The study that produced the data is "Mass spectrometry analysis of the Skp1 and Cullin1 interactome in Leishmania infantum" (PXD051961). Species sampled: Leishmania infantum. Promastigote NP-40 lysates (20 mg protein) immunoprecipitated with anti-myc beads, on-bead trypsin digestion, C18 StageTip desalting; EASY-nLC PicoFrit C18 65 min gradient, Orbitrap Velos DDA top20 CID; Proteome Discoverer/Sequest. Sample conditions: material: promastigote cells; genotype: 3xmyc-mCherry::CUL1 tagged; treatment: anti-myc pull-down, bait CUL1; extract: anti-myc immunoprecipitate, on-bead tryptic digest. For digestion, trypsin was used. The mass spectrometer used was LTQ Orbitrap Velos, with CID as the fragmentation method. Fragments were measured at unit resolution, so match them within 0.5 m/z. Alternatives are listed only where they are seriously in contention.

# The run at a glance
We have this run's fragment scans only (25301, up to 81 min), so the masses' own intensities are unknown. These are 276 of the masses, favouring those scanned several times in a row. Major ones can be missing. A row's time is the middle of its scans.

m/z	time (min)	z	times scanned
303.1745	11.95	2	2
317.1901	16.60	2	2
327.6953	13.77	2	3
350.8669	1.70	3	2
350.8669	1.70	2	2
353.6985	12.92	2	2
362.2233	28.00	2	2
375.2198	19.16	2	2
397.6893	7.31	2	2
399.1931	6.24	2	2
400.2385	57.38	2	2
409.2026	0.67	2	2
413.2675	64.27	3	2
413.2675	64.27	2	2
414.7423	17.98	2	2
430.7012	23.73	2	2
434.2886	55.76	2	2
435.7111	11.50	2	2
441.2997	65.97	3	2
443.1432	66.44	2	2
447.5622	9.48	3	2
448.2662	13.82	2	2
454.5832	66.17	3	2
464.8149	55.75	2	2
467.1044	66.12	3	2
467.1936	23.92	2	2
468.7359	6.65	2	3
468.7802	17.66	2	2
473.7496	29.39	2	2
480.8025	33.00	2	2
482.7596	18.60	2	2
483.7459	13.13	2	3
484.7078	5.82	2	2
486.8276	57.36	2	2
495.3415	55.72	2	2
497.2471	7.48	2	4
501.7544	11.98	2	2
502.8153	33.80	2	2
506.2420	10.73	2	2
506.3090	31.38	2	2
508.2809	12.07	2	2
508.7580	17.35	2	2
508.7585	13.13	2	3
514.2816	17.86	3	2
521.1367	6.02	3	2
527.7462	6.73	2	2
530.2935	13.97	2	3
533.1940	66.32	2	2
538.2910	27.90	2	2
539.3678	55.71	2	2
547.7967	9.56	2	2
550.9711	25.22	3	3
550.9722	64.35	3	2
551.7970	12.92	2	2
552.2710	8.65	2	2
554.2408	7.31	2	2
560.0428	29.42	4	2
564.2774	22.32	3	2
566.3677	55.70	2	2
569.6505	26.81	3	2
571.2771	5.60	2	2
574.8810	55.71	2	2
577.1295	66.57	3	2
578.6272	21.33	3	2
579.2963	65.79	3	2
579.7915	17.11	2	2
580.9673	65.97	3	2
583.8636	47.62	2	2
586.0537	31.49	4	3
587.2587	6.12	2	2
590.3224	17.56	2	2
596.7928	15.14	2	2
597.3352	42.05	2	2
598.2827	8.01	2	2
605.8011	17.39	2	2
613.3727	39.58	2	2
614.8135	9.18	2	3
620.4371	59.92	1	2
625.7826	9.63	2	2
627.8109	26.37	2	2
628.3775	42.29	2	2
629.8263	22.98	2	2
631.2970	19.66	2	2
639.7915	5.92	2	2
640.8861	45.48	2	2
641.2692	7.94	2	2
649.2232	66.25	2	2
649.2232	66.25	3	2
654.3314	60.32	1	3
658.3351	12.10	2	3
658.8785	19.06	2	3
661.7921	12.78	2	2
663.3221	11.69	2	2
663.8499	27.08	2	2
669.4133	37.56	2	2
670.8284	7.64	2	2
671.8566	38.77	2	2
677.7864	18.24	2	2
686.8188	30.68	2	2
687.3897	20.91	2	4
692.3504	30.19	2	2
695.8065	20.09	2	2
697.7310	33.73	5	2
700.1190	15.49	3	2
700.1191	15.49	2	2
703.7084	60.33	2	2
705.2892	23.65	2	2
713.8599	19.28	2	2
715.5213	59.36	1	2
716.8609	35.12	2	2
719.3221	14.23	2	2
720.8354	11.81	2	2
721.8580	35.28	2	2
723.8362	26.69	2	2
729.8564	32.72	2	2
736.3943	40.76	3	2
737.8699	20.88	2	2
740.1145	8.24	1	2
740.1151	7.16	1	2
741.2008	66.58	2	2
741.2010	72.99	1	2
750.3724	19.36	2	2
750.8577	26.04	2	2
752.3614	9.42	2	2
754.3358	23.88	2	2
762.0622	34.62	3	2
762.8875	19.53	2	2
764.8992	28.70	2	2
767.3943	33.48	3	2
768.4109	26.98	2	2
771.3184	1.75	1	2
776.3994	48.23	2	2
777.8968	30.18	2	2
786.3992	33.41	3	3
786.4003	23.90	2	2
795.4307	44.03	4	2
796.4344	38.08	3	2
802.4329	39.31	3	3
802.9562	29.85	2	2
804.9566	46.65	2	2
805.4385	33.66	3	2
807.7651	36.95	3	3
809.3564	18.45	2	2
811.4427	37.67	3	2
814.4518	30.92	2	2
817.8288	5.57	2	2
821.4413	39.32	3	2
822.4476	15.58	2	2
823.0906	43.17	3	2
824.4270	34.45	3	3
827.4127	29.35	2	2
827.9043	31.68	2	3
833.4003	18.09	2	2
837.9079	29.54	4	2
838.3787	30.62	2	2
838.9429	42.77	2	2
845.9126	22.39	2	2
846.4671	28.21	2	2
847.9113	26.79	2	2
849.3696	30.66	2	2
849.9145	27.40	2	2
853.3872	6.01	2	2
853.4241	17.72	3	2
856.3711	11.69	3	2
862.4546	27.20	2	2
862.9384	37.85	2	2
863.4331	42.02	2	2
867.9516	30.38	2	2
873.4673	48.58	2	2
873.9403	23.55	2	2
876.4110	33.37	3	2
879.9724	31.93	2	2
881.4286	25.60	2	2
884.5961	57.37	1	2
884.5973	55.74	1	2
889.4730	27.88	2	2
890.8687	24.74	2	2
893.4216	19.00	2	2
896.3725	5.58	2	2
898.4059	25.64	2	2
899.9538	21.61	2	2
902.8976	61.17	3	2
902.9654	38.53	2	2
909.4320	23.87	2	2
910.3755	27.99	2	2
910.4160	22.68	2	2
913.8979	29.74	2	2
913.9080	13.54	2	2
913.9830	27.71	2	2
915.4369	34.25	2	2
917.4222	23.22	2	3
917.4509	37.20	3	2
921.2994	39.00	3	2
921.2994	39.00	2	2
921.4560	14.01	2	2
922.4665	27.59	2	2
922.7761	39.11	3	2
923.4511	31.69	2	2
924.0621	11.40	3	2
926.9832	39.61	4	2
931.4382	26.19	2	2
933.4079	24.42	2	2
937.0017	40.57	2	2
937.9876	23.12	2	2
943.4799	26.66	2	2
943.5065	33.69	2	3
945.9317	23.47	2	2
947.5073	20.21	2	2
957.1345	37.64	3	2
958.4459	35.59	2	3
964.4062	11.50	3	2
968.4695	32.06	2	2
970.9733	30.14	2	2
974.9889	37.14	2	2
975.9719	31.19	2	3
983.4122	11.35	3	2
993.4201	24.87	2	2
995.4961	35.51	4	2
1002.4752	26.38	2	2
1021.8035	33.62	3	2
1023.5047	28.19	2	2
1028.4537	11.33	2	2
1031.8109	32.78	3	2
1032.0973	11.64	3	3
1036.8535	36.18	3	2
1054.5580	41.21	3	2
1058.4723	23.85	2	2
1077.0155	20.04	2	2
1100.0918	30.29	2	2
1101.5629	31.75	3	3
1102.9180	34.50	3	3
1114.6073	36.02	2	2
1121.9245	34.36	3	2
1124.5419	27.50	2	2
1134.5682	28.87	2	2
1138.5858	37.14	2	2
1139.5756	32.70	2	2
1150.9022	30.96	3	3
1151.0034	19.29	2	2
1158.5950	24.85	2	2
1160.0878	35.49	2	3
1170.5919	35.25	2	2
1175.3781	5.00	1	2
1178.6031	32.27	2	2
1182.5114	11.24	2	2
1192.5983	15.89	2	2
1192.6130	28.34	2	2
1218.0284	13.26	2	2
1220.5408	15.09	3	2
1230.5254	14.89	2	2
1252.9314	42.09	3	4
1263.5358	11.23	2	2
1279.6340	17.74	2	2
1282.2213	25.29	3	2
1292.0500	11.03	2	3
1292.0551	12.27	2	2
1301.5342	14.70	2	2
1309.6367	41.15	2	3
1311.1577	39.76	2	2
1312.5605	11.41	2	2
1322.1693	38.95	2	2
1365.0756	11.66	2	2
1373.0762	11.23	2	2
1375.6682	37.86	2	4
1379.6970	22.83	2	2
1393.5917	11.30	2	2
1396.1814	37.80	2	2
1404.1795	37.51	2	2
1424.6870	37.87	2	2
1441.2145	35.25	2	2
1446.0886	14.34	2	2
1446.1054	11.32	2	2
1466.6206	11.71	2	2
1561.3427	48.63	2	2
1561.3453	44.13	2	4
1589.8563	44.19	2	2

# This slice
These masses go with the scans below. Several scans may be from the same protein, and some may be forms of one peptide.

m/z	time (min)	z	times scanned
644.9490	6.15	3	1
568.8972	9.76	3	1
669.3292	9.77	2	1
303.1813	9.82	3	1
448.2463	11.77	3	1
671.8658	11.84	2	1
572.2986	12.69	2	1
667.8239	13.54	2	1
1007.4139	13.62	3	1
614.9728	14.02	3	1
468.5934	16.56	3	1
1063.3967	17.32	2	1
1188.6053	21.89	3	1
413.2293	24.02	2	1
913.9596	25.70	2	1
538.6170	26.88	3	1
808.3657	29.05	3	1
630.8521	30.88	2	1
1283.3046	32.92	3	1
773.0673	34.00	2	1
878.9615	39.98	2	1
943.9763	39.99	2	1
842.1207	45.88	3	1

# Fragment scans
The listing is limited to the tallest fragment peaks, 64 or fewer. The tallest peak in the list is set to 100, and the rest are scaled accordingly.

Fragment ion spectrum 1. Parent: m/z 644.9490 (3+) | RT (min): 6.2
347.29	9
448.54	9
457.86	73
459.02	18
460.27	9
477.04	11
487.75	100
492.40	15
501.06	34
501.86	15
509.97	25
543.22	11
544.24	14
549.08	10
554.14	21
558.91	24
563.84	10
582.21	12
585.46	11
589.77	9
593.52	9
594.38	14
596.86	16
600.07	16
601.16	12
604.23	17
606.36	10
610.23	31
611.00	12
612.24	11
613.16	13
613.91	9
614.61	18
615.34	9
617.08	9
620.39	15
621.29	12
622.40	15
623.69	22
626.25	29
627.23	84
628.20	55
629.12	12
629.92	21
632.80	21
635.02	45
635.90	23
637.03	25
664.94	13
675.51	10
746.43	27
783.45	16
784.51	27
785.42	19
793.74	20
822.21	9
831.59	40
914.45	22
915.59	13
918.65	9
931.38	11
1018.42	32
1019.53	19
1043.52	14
Labelled peaks:
347.29 y3 +GDR
604.23 y6 +DAA
675.51 y7 +A
914.45 y10 +PAA
457.86 y10^2
931.38 b8
1018.42 b9 +S
509.97 b9^2
664.94 b13^2
822.21 b17^2
501.06 y11^2 or b9-18^2
746.43 y8 or b6
915.59 y10 isotope
1019.53 b9 isotope
Leading candidate: ETRDEDNASPAAADAAGDR picked at isotope +1 (65%); ETRDEDN[Deamidated]ASPAAADAAGDR (15%); other (20%)
The extra dalton could be deamidation or an isotope peak.
From: Probable eukaryotic initiation factor 4A (LINJ_35_3150, A4IBK1), if the peptide is right

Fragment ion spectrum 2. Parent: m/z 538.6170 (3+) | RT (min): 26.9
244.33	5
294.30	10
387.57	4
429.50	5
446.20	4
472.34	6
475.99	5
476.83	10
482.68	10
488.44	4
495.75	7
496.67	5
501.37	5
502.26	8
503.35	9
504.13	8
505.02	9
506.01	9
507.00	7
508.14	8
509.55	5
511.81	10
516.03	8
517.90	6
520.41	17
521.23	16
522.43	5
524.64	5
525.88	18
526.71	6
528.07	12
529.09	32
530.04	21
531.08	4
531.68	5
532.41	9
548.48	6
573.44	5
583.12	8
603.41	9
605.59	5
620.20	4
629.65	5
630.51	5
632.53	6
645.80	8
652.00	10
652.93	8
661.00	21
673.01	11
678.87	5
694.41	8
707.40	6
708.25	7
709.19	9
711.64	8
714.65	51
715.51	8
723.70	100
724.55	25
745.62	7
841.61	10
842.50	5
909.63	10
Labelled peaks:
294.30 y2 +FK
694.41 y6
841.61 y7 +F
723.70 y13^2
573.44 b6
603.41 b12^2
661.00 b13^2 +D
714.65 y13-18^2
652.00 b13-18^2
842.50 y7 isotope
Leading candidate: PAPAVHTVFGVEDFK (90%)
From: Hypothetical_protein_-_conserved (LINF_300028700, A0A6L0XUY5)

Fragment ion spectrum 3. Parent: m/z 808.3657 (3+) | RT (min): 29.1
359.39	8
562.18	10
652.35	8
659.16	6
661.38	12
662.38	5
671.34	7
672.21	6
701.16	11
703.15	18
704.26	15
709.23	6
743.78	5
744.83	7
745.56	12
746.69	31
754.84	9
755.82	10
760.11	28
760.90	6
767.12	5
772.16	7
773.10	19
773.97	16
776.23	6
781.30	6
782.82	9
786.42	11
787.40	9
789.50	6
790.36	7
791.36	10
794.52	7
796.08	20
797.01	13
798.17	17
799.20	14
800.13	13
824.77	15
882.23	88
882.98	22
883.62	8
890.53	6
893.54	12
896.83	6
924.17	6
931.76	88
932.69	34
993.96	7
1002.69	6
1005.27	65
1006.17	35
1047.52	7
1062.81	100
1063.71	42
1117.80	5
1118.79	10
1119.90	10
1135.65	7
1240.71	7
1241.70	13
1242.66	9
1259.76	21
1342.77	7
Labelled peaks:
703.15 y12^2
760.11 y13^2 +N
824.77 y14^2 +E
882.23 y15^2 +D
931.76 y16^2 +V
1005.27 y17^2 +F
1062.81 y18^2 +D
746.69 y19^3 +L
562.18 b5
661.38 b6 +V
776.23 b7 +D
662.38 b6 isotope
Leading candidate: DALDFVDENPNADREEFEAAR (90%)
From: Heat_shock_70-related_protein_1_-_mitochondrial_precursor_-_putative (LINF_280017800, A0A6L0XHS9)

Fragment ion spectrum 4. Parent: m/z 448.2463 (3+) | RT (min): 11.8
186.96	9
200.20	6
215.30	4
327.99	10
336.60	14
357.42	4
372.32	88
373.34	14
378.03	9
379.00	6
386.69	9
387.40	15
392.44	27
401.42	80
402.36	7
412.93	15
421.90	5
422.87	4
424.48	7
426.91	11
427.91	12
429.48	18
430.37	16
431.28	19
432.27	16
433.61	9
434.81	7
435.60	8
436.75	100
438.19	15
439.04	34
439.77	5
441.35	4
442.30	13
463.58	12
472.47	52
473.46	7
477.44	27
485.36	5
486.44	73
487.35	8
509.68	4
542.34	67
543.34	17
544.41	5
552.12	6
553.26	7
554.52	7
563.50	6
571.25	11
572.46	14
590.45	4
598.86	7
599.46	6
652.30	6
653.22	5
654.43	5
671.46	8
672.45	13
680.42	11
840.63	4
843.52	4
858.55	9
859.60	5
Labelled peaks:
372.32 y3 +PQK
186.96 y3^2
485.36 y4 +I
542.34 y5 +G
671.46 y6 +E
386.69 y7^2 +T
572.46 y10^2 +LEE
200.20 b2 +AK
571.25 b5 +LEE
672.45 b6 +T
401.42 b7^2 +E
858.55 b8 +G
486.44 b9^2 +I
598.86 b11^2 +PQ
553.26 b5-18
392.44 b7-18^2
477.44 b9-18^2
336.60 y6^2 or b6^2
373.34 y3 isotope
543.34 y5 isotope
859.60 b8 isotope
Leading candidate: AKLEETEGIPQK (99%)
From: Ubiquitin-like_protein (LINF_340026400, A0A6L0XQB1)

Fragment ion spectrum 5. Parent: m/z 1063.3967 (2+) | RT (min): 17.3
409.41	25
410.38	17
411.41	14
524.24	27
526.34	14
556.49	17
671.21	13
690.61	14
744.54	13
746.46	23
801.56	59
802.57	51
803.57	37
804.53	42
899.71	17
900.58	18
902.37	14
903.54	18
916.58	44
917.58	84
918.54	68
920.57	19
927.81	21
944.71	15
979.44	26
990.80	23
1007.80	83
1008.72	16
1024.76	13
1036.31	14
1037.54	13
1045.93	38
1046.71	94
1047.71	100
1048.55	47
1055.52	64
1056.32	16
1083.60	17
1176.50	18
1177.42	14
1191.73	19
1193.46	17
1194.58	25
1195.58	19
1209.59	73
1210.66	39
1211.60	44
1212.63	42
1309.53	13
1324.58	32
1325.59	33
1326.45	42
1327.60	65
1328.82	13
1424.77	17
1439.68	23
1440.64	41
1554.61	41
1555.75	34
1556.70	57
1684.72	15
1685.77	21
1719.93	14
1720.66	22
Labelled peaks:
409.41 y3 +AYR
744.54 y6 +GYD
801.56 y7 +G
916.58 y8 +D
927.81 y16^2
1325.59 b13
1439.68 b15 +GG
1191.73 y10-17
556.49 b7-17
900.58 b10-18
Leading candidate: GGGTGNEDDDYEDGGYDAYR (90%)
From: Probable eukaryotic initiation factor 4A (LINJ_35_3150, A4IBK1)

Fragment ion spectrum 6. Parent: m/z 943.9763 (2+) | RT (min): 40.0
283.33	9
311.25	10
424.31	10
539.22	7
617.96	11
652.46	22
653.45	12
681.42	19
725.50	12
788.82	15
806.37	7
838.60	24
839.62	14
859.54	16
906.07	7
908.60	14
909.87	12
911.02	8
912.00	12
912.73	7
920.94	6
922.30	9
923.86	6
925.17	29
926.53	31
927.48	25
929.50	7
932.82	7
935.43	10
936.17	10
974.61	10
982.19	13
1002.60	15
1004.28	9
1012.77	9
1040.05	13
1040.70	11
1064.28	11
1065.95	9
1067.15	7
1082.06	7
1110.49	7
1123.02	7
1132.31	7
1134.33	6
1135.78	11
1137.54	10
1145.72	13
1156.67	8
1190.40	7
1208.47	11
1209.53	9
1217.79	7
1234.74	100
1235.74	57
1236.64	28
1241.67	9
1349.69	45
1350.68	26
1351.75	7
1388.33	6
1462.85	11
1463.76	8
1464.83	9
Labelled peaks:
859.54 y7
974.61 y8 +D
1137.54 y9 +Y
1234.74 y10 +P
617.96 y10^2
1349.69 y11 +D
1462.85 y12 +L
311.25 b2 +YF
424.31 b3 +L
652.46 b5 +LD
912.73 b7 +PY
1241.67 b10 +DTL
1217.79 y10-17
1110.49 b9-18
283.33 a2
653.45 b5 isotope
1235.74 y10 isotope
1350.68 y11 isotope
1463.76 y12 isotope
Leading candidate: YFLLDPYDTLNENLR picked at isotope +1 (99%)
From: HIT_zinc_finger/Zinc_finger_C-x8-C-x5-C-x3-H_type _(And_similar)_-_putative (LINF_280008900, A0A6L0XJR0)

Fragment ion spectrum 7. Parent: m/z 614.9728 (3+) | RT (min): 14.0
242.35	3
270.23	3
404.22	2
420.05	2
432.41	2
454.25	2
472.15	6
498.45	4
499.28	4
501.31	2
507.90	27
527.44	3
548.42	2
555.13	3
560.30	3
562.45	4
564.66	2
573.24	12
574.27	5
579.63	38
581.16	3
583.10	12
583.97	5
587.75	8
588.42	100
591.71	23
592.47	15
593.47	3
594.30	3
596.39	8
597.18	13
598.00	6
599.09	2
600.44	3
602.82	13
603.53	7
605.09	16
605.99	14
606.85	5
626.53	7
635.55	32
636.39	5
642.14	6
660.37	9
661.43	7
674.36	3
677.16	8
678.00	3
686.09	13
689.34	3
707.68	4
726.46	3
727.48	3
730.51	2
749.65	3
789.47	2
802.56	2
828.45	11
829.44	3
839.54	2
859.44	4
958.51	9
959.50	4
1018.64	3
Labelled peaks:
432.41 y4
560.30 y5 +Q
789.47 y7 +QT
507.90 y9^2 +PQ
635.55 y12^2 +SPA
686.09 y13^2 +T
573.24 b6
660.37 b7 +S
828.45 b9 +PA
270.23 y2-18
591.71 b12^2 or y11^2
574.27 b6 isotope
829.44 b9 isotope
Leading candidate: AGEDVTSPAPQQTQSGIR picked at isotope +1 (90%)
From: Probable eukaryotic initiation factor 4A (LINJ_35_3150, A4IBK1)

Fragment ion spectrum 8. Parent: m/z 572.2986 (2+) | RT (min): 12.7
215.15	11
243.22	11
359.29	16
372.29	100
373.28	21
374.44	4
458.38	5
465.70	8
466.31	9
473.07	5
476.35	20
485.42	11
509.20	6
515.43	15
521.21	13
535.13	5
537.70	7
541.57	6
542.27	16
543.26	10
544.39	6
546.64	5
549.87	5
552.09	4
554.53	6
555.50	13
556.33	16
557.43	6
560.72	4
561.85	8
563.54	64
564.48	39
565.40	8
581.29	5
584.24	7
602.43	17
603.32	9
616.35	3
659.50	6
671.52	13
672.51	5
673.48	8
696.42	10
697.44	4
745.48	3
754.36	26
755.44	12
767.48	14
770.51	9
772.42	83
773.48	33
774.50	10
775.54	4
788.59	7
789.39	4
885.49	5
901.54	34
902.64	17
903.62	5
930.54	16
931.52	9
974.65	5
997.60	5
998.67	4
Relative to scan 4, this peptide measures about 199.13 Da lighter. Shared peaks include scan 4's y4, y5 and y6. Moved by the same mass: scan 4's b8 to 659.50 (b6 here).
Labelled peaks:
485.42 y4
542.27 y5 +G
671.52 y6 +E
901.54 y8 +ET
243.22 b2 +LE
602.43 b5 +ETE
659.50 b6 +G
997.60 b9 +IPQ
584.24 b5-18
754.36 b7-18
215.15 a2
372.29 y3 or b3
772.42 y7 or b7
563.54 p-18^2
672.51 y6 isotope
902.64 y8 isotope
Leading candidate: LEETEGIPQK (99%)
From: Ubiquitin-like_protein (LINF_340026400, A0A6L0XQB1)

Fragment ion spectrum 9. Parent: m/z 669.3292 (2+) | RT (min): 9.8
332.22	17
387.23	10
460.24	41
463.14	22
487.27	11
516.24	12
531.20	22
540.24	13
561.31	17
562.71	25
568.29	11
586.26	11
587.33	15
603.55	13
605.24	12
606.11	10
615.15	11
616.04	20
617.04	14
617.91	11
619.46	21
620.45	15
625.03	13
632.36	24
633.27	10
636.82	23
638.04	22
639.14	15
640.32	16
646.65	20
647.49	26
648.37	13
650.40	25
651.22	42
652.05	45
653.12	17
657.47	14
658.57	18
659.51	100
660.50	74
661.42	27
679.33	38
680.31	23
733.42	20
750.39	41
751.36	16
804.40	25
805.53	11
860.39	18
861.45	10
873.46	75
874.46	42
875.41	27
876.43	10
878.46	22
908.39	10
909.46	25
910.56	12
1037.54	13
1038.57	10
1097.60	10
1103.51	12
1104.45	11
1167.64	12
Labelled peaks:
460.24 y4
531.20 y5 +A
632.36 y6 +T
733.42 y7 +T
804.40 y8 +A
875.41 y9 +A
463.14 b6
605.24 b8 +AA
878.46 b11 +TTA
516.24 b7-18
587.33 b8-18
860.39 b11-18
633.27 y6 isotope
805.53 y8 isotope
861.45 b11-18 isotope
876.43 y9 isotope
Leading candidate: GYGGGAAATTAPSTR (99%)
From: DNA topoisomerase (LINF_280024100, A0A6L0XIP2)

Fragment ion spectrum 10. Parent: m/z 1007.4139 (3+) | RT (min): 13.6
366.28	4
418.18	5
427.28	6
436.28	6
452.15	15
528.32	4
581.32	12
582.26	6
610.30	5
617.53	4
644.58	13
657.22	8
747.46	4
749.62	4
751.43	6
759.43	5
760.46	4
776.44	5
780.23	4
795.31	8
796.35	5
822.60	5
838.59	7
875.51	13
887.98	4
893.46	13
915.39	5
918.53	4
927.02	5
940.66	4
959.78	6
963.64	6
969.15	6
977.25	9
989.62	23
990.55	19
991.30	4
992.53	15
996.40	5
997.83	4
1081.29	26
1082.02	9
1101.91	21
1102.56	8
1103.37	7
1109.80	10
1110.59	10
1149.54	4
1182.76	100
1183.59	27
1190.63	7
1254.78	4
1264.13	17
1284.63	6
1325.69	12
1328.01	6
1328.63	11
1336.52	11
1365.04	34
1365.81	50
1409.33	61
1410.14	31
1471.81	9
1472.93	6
Labelled peaks: none made
Leading candidate: not identified

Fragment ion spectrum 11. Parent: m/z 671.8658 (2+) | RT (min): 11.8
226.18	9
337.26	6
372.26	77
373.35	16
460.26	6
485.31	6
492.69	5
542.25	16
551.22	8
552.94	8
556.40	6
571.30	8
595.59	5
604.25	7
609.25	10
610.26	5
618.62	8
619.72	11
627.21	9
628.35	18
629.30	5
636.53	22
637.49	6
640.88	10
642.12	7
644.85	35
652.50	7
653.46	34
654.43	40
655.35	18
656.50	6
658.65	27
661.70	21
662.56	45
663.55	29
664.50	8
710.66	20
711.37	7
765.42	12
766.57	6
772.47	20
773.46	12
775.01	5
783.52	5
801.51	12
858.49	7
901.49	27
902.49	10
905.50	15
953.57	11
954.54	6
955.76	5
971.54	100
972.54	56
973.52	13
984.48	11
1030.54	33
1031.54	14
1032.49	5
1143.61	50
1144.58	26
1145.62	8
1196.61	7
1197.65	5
Same neutral mass as scan 4, in a different charge state and at about the same time. Recurring here: scan 4's b5, b8, y3, y4 and y5.
Labelled peaks:
372.26 y3 +PQK
485.31 y4 +I
542.25 y5 +G
772.47 y7 +TE
901.49 y8 +E
1030.54 y9 +E
1143.61 y10 +L
636.53 y11^2 +K
571.30 b5
801.51 b7 +TE
858.49 b8 +G
971.54 b9 +I
1196.61 b11 +PQ
783.52 b7-18
953.57 b9-18
654.43 b6-18 or y6-17
662.56 p-18^2
373.35 y3 isotope
773.46 y7 isotope
902.49 y8 isotope
972.54 b9 isotope
1031.54 y9 isotope
1144.58 y10 isotope
1197.65 b11 isotope
Leading candidate: AKLEETEGIPQK (99%)
From: Ubiquitin-like_protein (LINF_340026400, A0A6L0XQB1)

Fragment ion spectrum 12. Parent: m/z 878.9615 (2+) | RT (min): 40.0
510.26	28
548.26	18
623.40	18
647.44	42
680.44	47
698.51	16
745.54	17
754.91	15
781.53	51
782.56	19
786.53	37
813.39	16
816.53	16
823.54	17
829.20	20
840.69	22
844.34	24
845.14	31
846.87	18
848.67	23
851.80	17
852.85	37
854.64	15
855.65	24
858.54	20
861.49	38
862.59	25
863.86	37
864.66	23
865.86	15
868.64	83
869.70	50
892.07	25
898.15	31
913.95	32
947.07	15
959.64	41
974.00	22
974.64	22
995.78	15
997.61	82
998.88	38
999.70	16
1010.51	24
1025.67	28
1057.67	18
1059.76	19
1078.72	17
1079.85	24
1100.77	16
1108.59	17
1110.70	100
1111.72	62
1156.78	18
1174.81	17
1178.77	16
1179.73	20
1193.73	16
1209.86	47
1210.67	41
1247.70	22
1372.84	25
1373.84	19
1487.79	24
Labelled peaks:
510.26 y4
623.40 y5 +L
680.44 y6 +G
781.53 y7 +T
868.64 y8 +S
997.61 y9 +E
1110.70 y10 +I
1209.86 y11 +V
1372.84 y12 +Y
1487.79 y13 +D
548.26 b5
647.44 b6 +V
1247.70 b12
782.56 y7 isotope
869.70 y8 isotope
1111.72 y10 isotope
1210.67 y11 isotope
1373.84 y12 isotope
Leading candidate: LGVDYVIESTGLFTDK (90%)
From: Glyceraldehyde-3-phosphate dehydrogenase (LINF_300035000, A0A6L0XK54)

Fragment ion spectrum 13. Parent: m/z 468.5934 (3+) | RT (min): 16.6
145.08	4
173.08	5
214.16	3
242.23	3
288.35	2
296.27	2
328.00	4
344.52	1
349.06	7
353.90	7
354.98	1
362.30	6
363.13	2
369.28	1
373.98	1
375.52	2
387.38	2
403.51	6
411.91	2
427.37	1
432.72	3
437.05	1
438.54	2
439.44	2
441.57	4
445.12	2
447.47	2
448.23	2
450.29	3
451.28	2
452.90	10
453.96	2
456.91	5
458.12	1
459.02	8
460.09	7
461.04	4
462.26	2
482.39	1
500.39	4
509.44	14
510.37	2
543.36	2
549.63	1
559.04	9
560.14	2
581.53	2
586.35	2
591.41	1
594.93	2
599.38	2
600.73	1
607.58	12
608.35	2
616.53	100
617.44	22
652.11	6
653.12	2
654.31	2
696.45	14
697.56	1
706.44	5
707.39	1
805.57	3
Labelled peaks:
706.44 y6
353.90 y6^2
805.57 y7 +V
403.51 y7^2
452.90 y8^2 +V
509.44 y9^2 +L
559.04 y10^2 +V
616.53 y11^2 +D
652.11 y12^2 +A
173.08 b2 +TA
288.35 b3 +D
387.38 b4 +V
500.39 b5 +L
599.38 b6 +V
242.23 y2-18
607.58 y11-18^2
707.39 y6 isotope
Leading candidate: TADVLVVN[Deamidated]GHHIK (98%)
From: Glyceraldehyde-3-phosphate dehydrogenase (LINF_300035000, A0A6L0XK54)

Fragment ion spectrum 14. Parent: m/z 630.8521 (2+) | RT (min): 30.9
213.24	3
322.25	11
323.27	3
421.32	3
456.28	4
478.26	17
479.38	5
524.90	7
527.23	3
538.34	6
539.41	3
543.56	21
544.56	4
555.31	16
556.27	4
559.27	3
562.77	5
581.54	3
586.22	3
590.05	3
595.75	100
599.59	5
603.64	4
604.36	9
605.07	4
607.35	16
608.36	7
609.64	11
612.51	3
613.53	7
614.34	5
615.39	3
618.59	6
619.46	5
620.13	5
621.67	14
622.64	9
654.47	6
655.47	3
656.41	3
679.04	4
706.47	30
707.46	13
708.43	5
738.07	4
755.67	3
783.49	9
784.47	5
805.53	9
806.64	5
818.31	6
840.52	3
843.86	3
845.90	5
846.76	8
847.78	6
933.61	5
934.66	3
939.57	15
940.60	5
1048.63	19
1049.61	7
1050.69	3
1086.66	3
Labelled peaks:
322.25 y2 +FR
421.32 y3 +V
478.26 y4 +G
607.35 y5 +E
706.47 y6 +V
805.53 y7 +V
933.61 y8 +Q
1048.63 y9 +D
213.24 b2 +VL
456.28 b4 +DQ
555.31 b5 +V
654.47 b6 +V
783.49 b7 +E
840.52 b8 +G
939.57 b9 +V
1086.66 b10 +F
538.34 b5-17
621.67 p-18^2
479.38 y4 isotope
539.41 b5-17 isotope
556.27 b5 isotope
608.36 y5 isotope
655.47 b6 isotope
707.46 y6 isotope
784.47 b7 isotope
806.64 y7 isotope
934.66 y8 isotope
940.60 b9 isotope
1049.61 y9 isotope
Leading candidate: VLDQVVEGVFR (99%)
From: Hypothetical_protein_-_conserved (LINF_360070400, A0A6L0XT82)

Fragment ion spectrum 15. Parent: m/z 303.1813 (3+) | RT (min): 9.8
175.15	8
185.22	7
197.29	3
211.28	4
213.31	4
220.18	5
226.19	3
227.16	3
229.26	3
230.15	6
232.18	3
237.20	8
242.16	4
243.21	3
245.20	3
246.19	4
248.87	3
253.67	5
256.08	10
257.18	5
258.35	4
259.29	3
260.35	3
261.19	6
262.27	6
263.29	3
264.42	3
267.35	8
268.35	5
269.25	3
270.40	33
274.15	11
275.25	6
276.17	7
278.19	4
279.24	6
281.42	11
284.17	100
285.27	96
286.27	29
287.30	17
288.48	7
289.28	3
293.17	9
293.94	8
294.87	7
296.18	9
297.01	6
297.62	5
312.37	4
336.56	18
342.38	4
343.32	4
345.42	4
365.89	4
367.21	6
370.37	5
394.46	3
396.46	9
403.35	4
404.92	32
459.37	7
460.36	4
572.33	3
Labelled peaks:
175.15 y1 +R
459.37 y3 +FH
572.33 y4 +I
336.56 y5^2 +V
404.92 y6^2 +H
270.40 y6^3
237.20 b2 +VH
Leading candidate: VHVIFHR (98%)
From: ATP_synthase_F1_subunit_gamma_protein_-_putative (LINF_210027500, A0A6L0XFZ3)

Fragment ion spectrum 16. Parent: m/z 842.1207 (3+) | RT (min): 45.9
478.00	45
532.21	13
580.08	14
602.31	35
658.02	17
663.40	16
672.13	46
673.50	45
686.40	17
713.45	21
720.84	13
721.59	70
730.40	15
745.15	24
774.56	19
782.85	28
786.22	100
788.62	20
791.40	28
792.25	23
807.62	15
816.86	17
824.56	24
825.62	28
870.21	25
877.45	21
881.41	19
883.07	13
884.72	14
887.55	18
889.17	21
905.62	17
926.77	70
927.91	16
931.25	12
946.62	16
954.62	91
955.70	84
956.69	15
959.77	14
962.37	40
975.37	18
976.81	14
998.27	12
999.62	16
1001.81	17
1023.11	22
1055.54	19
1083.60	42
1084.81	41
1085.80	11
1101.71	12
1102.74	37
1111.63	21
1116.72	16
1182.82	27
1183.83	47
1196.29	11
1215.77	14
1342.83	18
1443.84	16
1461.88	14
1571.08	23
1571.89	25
Labelled peaks:
602.31 y5
673.50 y6 +A
954.62 y9 +PAL
478.00 y9^2
1083.60 y10 +E
1182.82 y11 +V
1116.72 b10
1342.83 b12 +LL
672.13 b12^2
721.59 b13^2 +V
786.22 b14^2 +E
870.21 b16^2 +PA
926.77 b17^2 +L
962.37 b18^2 +A
825.62 b15-18^2
Leading candidate: DVKPVEDFADLLVEPALAANIER (90%)
From: Probable eukaryotic initiation factor 4A (LINJ_35_3150, A4IBK1)

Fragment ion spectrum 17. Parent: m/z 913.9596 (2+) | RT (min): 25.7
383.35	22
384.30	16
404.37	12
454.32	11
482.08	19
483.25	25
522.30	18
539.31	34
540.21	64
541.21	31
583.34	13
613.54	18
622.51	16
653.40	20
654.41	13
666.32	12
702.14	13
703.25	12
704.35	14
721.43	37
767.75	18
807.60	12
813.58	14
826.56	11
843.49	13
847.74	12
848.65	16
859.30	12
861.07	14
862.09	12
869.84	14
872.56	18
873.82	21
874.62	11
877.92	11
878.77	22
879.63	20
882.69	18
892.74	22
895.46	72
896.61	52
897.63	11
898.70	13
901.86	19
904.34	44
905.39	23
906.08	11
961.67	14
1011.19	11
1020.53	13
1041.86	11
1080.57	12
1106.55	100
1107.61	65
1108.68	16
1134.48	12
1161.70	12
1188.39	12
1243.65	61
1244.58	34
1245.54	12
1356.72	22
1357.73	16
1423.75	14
Labelled peaks:
404.37 y4
666.32 y6 +FD
1106.55 y10
1243.65 y11 +H
622.51 y11^2
1356.72 y12 +I
813.58 y15^2 +GLV
721.43 b7
1161.70 b11
1423.75 b13 +FD
454.32 b5-17
704.35 b7-17
1107.61 y10 isotope
1244.58 y11 isotope
1357.73 y12 isotope
Leading candidate: NSGLVIHPVEDFDSAAR (99%)
From: Succinate--CoA ligase [ADP-forming] subunit beta, mitochondrial (LINF_360037500, A0A6L0XSA4)

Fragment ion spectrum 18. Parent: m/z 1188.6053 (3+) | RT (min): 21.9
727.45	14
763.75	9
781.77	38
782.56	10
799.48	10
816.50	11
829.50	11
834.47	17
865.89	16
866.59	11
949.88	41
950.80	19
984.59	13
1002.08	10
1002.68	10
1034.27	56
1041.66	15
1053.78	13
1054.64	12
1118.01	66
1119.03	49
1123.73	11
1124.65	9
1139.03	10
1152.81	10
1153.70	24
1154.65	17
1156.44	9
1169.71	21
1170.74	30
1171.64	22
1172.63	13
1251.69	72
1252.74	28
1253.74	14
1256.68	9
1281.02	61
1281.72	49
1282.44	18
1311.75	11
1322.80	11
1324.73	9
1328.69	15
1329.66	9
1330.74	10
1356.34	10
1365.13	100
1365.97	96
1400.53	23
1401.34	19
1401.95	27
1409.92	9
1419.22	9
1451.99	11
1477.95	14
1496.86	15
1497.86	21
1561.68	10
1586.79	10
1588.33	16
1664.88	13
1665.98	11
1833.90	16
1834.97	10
Labelled peaks:
727.45 y7
1053.78 y11
1251.69 y13 +PT
1322.80 y14 +A
781.77 y17^2 +PAA
949.88 y21^2
1118.01 y25^2
1281.02 y29^2
1365.13 y31^2 +PA
1400.53 y32^2 +A
834.47 b9
1002.68 b11 +PA
1170.74 b13 +PA
1328.69 b15 +SA
1496.86 b17 +PA
1664.88 b19 +PA
1156.44 b27^2
984.59 b11-18
1171.64 b13 isotope
1252.74 y13 isotope
1329.66 b15 isotope
Leading candidate: AC[Carbamidomethyl]ASNASTAPAPASAPAPAPAPAPAAAPTPASAPVSAPEK picked at isotope +2 (90%)
From: Probable eukaryotic initiation factor 4A (LINJ_35_3150, A4IBK1)

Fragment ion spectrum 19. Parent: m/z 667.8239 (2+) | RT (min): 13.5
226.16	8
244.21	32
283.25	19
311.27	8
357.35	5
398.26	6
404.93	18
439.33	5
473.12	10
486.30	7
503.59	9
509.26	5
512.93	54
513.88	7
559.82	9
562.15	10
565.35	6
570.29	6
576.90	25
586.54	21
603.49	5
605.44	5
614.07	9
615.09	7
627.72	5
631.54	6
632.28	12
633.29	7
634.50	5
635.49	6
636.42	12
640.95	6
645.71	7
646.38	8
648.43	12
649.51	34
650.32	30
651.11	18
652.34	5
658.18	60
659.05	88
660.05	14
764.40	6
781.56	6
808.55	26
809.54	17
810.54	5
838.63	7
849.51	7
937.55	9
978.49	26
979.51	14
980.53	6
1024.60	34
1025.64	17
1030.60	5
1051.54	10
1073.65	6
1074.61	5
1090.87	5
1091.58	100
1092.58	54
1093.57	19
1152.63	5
Labelled peaks:
244.21 y2 +PK
357.35 y3 +I
486.30 y4 +E
808.55 y7 +HGQ
404.93 y7^2
937.55 y8 +E
1024.60 y9 +S
512.93 y9^2
586.54 y10^2 +F
311.27 b2 +YF
398.26 b3 +S
849.51 b7
978.49 b8 +E
1091.58 b9 +I
226.16 y2-18
509.26 b4-18
646.38 b5-18
1073.65 b9-18
283.25 a2
659.05 p-18^2
809.54 y7 isotope
979.51 b8 isotope
1025.64 y9 isotope
1092.58 b9 isotope
Leading candidate: YFSEHGQEIPK (99%)
From: Probable eukaryotic initiation factor 4A (LINJ_35_3150, A4IBK1)

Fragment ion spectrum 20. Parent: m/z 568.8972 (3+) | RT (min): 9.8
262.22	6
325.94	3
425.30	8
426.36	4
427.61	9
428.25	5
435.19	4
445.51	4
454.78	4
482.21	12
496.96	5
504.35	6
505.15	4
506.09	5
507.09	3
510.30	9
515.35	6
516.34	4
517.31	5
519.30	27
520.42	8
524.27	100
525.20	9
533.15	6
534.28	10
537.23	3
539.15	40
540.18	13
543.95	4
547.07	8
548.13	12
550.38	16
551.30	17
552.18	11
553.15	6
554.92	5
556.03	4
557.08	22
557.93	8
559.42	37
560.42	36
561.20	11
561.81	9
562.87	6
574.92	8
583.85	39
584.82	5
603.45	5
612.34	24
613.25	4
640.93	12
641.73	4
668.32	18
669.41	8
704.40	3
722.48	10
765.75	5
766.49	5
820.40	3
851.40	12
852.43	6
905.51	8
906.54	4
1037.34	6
Labelled peaks:
262.22 y2 +SR
425.30 y3 +Y
482.21 y4 +G
539.15 y5 +G
668.32 y6 +E
427.61 y8^2 +GE
435.19 b3 +RDY
550.38 b4 +D
851.40 b7 +DGE
454.78 b8^2 +G
1037.34 b9 +E
519.30 b9^2
583.85 b10^2 +E
612.34 b11^2 +G
640.93 b12^2 +G
704.40 b6-18
510.30 b9-18^2
722.48 b13^2 or b6
540.18 y5 isotope
669.41 y6 isotope
852.43 b7 isotope
Leading candidate: RDYDDGEGEEGGYSR (99%)
From: Probable eukaryotic initiation factor 4A (LINJ_35_3150, A4IBK1)

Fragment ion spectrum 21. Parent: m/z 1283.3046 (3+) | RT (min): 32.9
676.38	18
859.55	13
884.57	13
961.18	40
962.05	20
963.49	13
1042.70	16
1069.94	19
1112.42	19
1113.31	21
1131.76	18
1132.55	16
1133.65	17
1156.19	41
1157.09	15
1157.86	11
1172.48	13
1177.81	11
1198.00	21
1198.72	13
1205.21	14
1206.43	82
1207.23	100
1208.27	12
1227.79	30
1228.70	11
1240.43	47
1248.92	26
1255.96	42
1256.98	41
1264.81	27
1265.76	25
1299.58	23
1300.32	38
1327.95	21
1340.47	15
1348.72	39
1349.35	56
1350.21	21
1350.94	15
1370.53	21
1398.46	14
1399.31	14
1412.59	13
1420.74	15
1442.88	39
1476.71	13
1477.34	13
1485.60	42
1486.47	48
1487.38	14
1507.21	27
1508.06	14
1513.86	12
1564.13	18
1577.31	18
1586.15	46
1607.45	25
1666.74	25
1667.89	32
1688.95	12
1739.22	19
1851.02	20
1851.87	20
Labelled peaks: none made
Leading candidate: none found

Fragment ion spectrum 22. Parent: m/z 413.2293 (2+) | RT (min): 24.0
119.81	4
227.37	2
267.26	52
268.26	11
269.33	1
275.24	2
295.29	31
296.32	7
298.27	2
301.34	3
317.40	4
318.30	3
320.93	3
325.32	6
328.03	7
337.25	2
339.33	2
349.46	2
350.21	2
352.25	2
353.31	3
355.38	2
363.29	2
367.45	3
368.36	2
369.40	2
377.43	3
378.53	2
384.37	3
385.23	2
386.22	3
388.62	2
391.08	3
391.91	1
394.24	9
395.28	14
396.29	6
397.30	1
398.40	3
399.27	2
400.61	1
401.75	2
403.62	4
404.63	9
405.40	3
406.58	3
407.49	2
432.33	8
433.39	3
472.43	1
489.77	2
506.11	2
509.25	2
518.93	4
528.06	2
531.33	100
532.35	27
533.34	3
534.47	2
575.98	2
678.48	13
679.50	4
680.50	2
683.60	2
Labelled peaks:
317.40 y3 +GLK
432.33 y4 +D
531.33 y5 +V
678.48 y6 +F
295.29 b2 +FF
394.24 b3 +V
509.25 b4 +D
267.26 a2
404.63 p-18^2
433.39 y4 isotope
532.35 y5 isotope
Leading candidate: FFVDGLK (95%)
From: Heat_shock_70-related_protein_1_-_mitochondrial_precursor_-_putative (LINF_280017800, A0A6L0XHS9)

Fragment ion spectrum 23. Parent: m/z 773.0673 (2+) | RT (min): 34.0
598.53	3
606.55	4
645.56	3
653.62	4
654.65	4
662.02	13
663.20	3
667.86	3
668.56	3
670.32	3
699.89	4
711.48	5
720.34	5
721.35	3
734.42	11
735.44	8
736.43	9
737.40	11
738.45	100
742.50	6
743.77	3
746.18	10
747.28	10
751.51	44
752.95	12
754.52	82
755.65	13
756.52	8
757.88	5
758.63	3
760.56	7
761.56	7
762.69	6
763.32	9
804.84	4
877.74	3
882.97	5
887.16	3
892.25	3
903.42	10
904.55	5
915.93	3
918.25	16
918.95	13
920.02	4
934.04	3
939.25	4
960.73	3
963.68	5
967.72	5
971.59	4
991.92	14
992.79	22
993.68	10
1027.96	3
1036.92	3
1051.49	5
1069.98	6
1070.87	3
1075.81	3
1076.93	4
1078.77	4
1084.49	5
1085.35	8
Labelled peaks: none made
Leading candidate: unknown

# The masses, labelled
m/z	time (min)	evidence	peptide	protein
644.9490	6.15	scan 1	ETRDEDNASPAAADAAGDR picked at isotope +1 (uncertain)	Probable eukaryotic initiation factor 4A (A4IBK1), if the peptide is right
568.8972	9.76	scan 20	RDYDDGEGEEGGYSR	Probable eukaryotic initiation factor 4A (A4IBK1)
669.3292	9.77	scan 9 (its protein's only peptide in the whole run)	GYGGGAAATTAPSTR	DNA topoisomerase (A0A6L0XIP2) (rests on one peptide)
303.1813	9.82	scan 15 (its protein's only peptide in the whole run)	VHVIFHR	ATP_synthase_F1_subunit_gamma_protein_-_putative (A0A6L0XFZ3) (rests on one peptide)
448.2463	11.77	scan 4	AKLEETEGIPQK	Ubiquitin-like_protein (A0A6L0XQB1)
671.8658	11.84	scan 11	AKLEETEGIPQK	Ubiquitin-like_protein (A0A6L0XQB1)
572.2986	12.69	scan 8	LEETEGIPQK	Ubiquitin-like_protein (A0A6L0XQB1)
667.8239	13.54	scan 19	YFSEHGQEIPK	Probable eukaryotic initiation factor 4A (A4IBK1)
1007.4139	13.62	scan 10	unknown	-
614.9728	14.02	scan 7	AGEDVTSPAPQQTQSGIR picked at isotope +1	Probable eukaryotic initiation factor 4A (A4IBK1)
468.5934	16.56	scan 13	TADVLVVN[Deamidated]GHHIK	Glyceraldehyde-3-phosphate dehydrogenase (A0A6L0XK54)
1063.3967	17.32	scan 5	GGGTGNEDDDYEDGGYDAYR	Probable eukaryotic initiation factor 4A (A4IBK1)
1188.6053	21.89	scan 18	AC[Carbamidomethyl]ASNASTAPAPASAPAPAPAPAPAAAPTPASAPVSAPEK picked at isotope +2	Probable eukaryotic initiation factor 4A (A4IBK1)
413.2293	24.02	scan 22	FFVDGLK	Heat_shock_70-related_protein_1_-_mitochondrial_precursor_-_putative (A0A6L0XHS9)
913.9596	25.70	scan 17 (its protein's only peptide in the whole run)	NSGLVIHPVEDFDSAAR	Succinate--CoA ligase [ADP-forming] subunit beta, mitochondrial (A0A6L0XSA4) (rests on one peptide)
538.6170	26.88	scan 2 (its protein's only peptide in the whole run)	PAPAVHTVFGVEDFK	Hypothetical_protein_-_conserved (A0A6L0XUY5) (rests on one peptide)
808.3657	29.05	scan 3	DALDFVDENPNADREEFEAAR	Heat_shock_70-related_protein_1_-_mitochondrial_precursor_-_putative (A0A6L0XHS9)
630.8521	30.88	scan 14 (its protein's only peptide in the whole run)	VLDQVVEGVFR	Hypothetical_protein_-_conserved (A0A6L0XT82) (rests on one peptide)
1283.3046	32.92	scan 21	unknown	-
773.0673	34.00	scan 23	unknown	-
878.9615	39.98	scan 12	LGVDYVIESTGLFTDK	Glyceraldehyde-3-phosphate dehydrogenase (A0A6L0XK54)
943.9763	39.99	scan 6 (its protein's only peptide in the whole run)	YFLLDPYDTLNENLR picked at isotope +1	HIT_zinc_finger/Zinc_finger_C-x8-C-x5-C-x3-H_type _(And_similar)_-_putative (A0A6L0XJR0) (rests on one peptide)
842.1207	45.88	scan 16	DVKPVEDFADLLVEPALAANIER	Probable eukaryotic initiation factor 4A (A4IBK1)

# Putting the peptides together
- Scans 3 and 22: 2 peptides of Heat_shock_70-related_protein_1_-_mitochondrial_precursor_-_putative (LINF_280017800, A0A6L0XHS9). These scans cover residues 270-276 and 606-626 of its 658 residues.
- Scans 4, 8 and 11: 2 peptides of Ubiquitin-like_protein (LINF_340026400, A0A6L0XQB1). These scans cover residues 31-42 of its 80 residues.
- Scans 5, 7, 16, 18, 19 and 20: 6 peptides of Probable eukaryotic initiation factor 4A (LINJ_35_3150, A4IBK1). These scans cover residues 119-158, 237-251, 292-311, 403-420, 467-489 and 839-849 of its 924 residues. Scan 1 may belong here too.
- Scans 12 and 13: 2 peptides of Glyceraldehyde-3-phosphate dehydrogenase (LINF_300035000, A0A6L0XK54). These scans cover residues 75-87 and 103-118 of its 361 residues.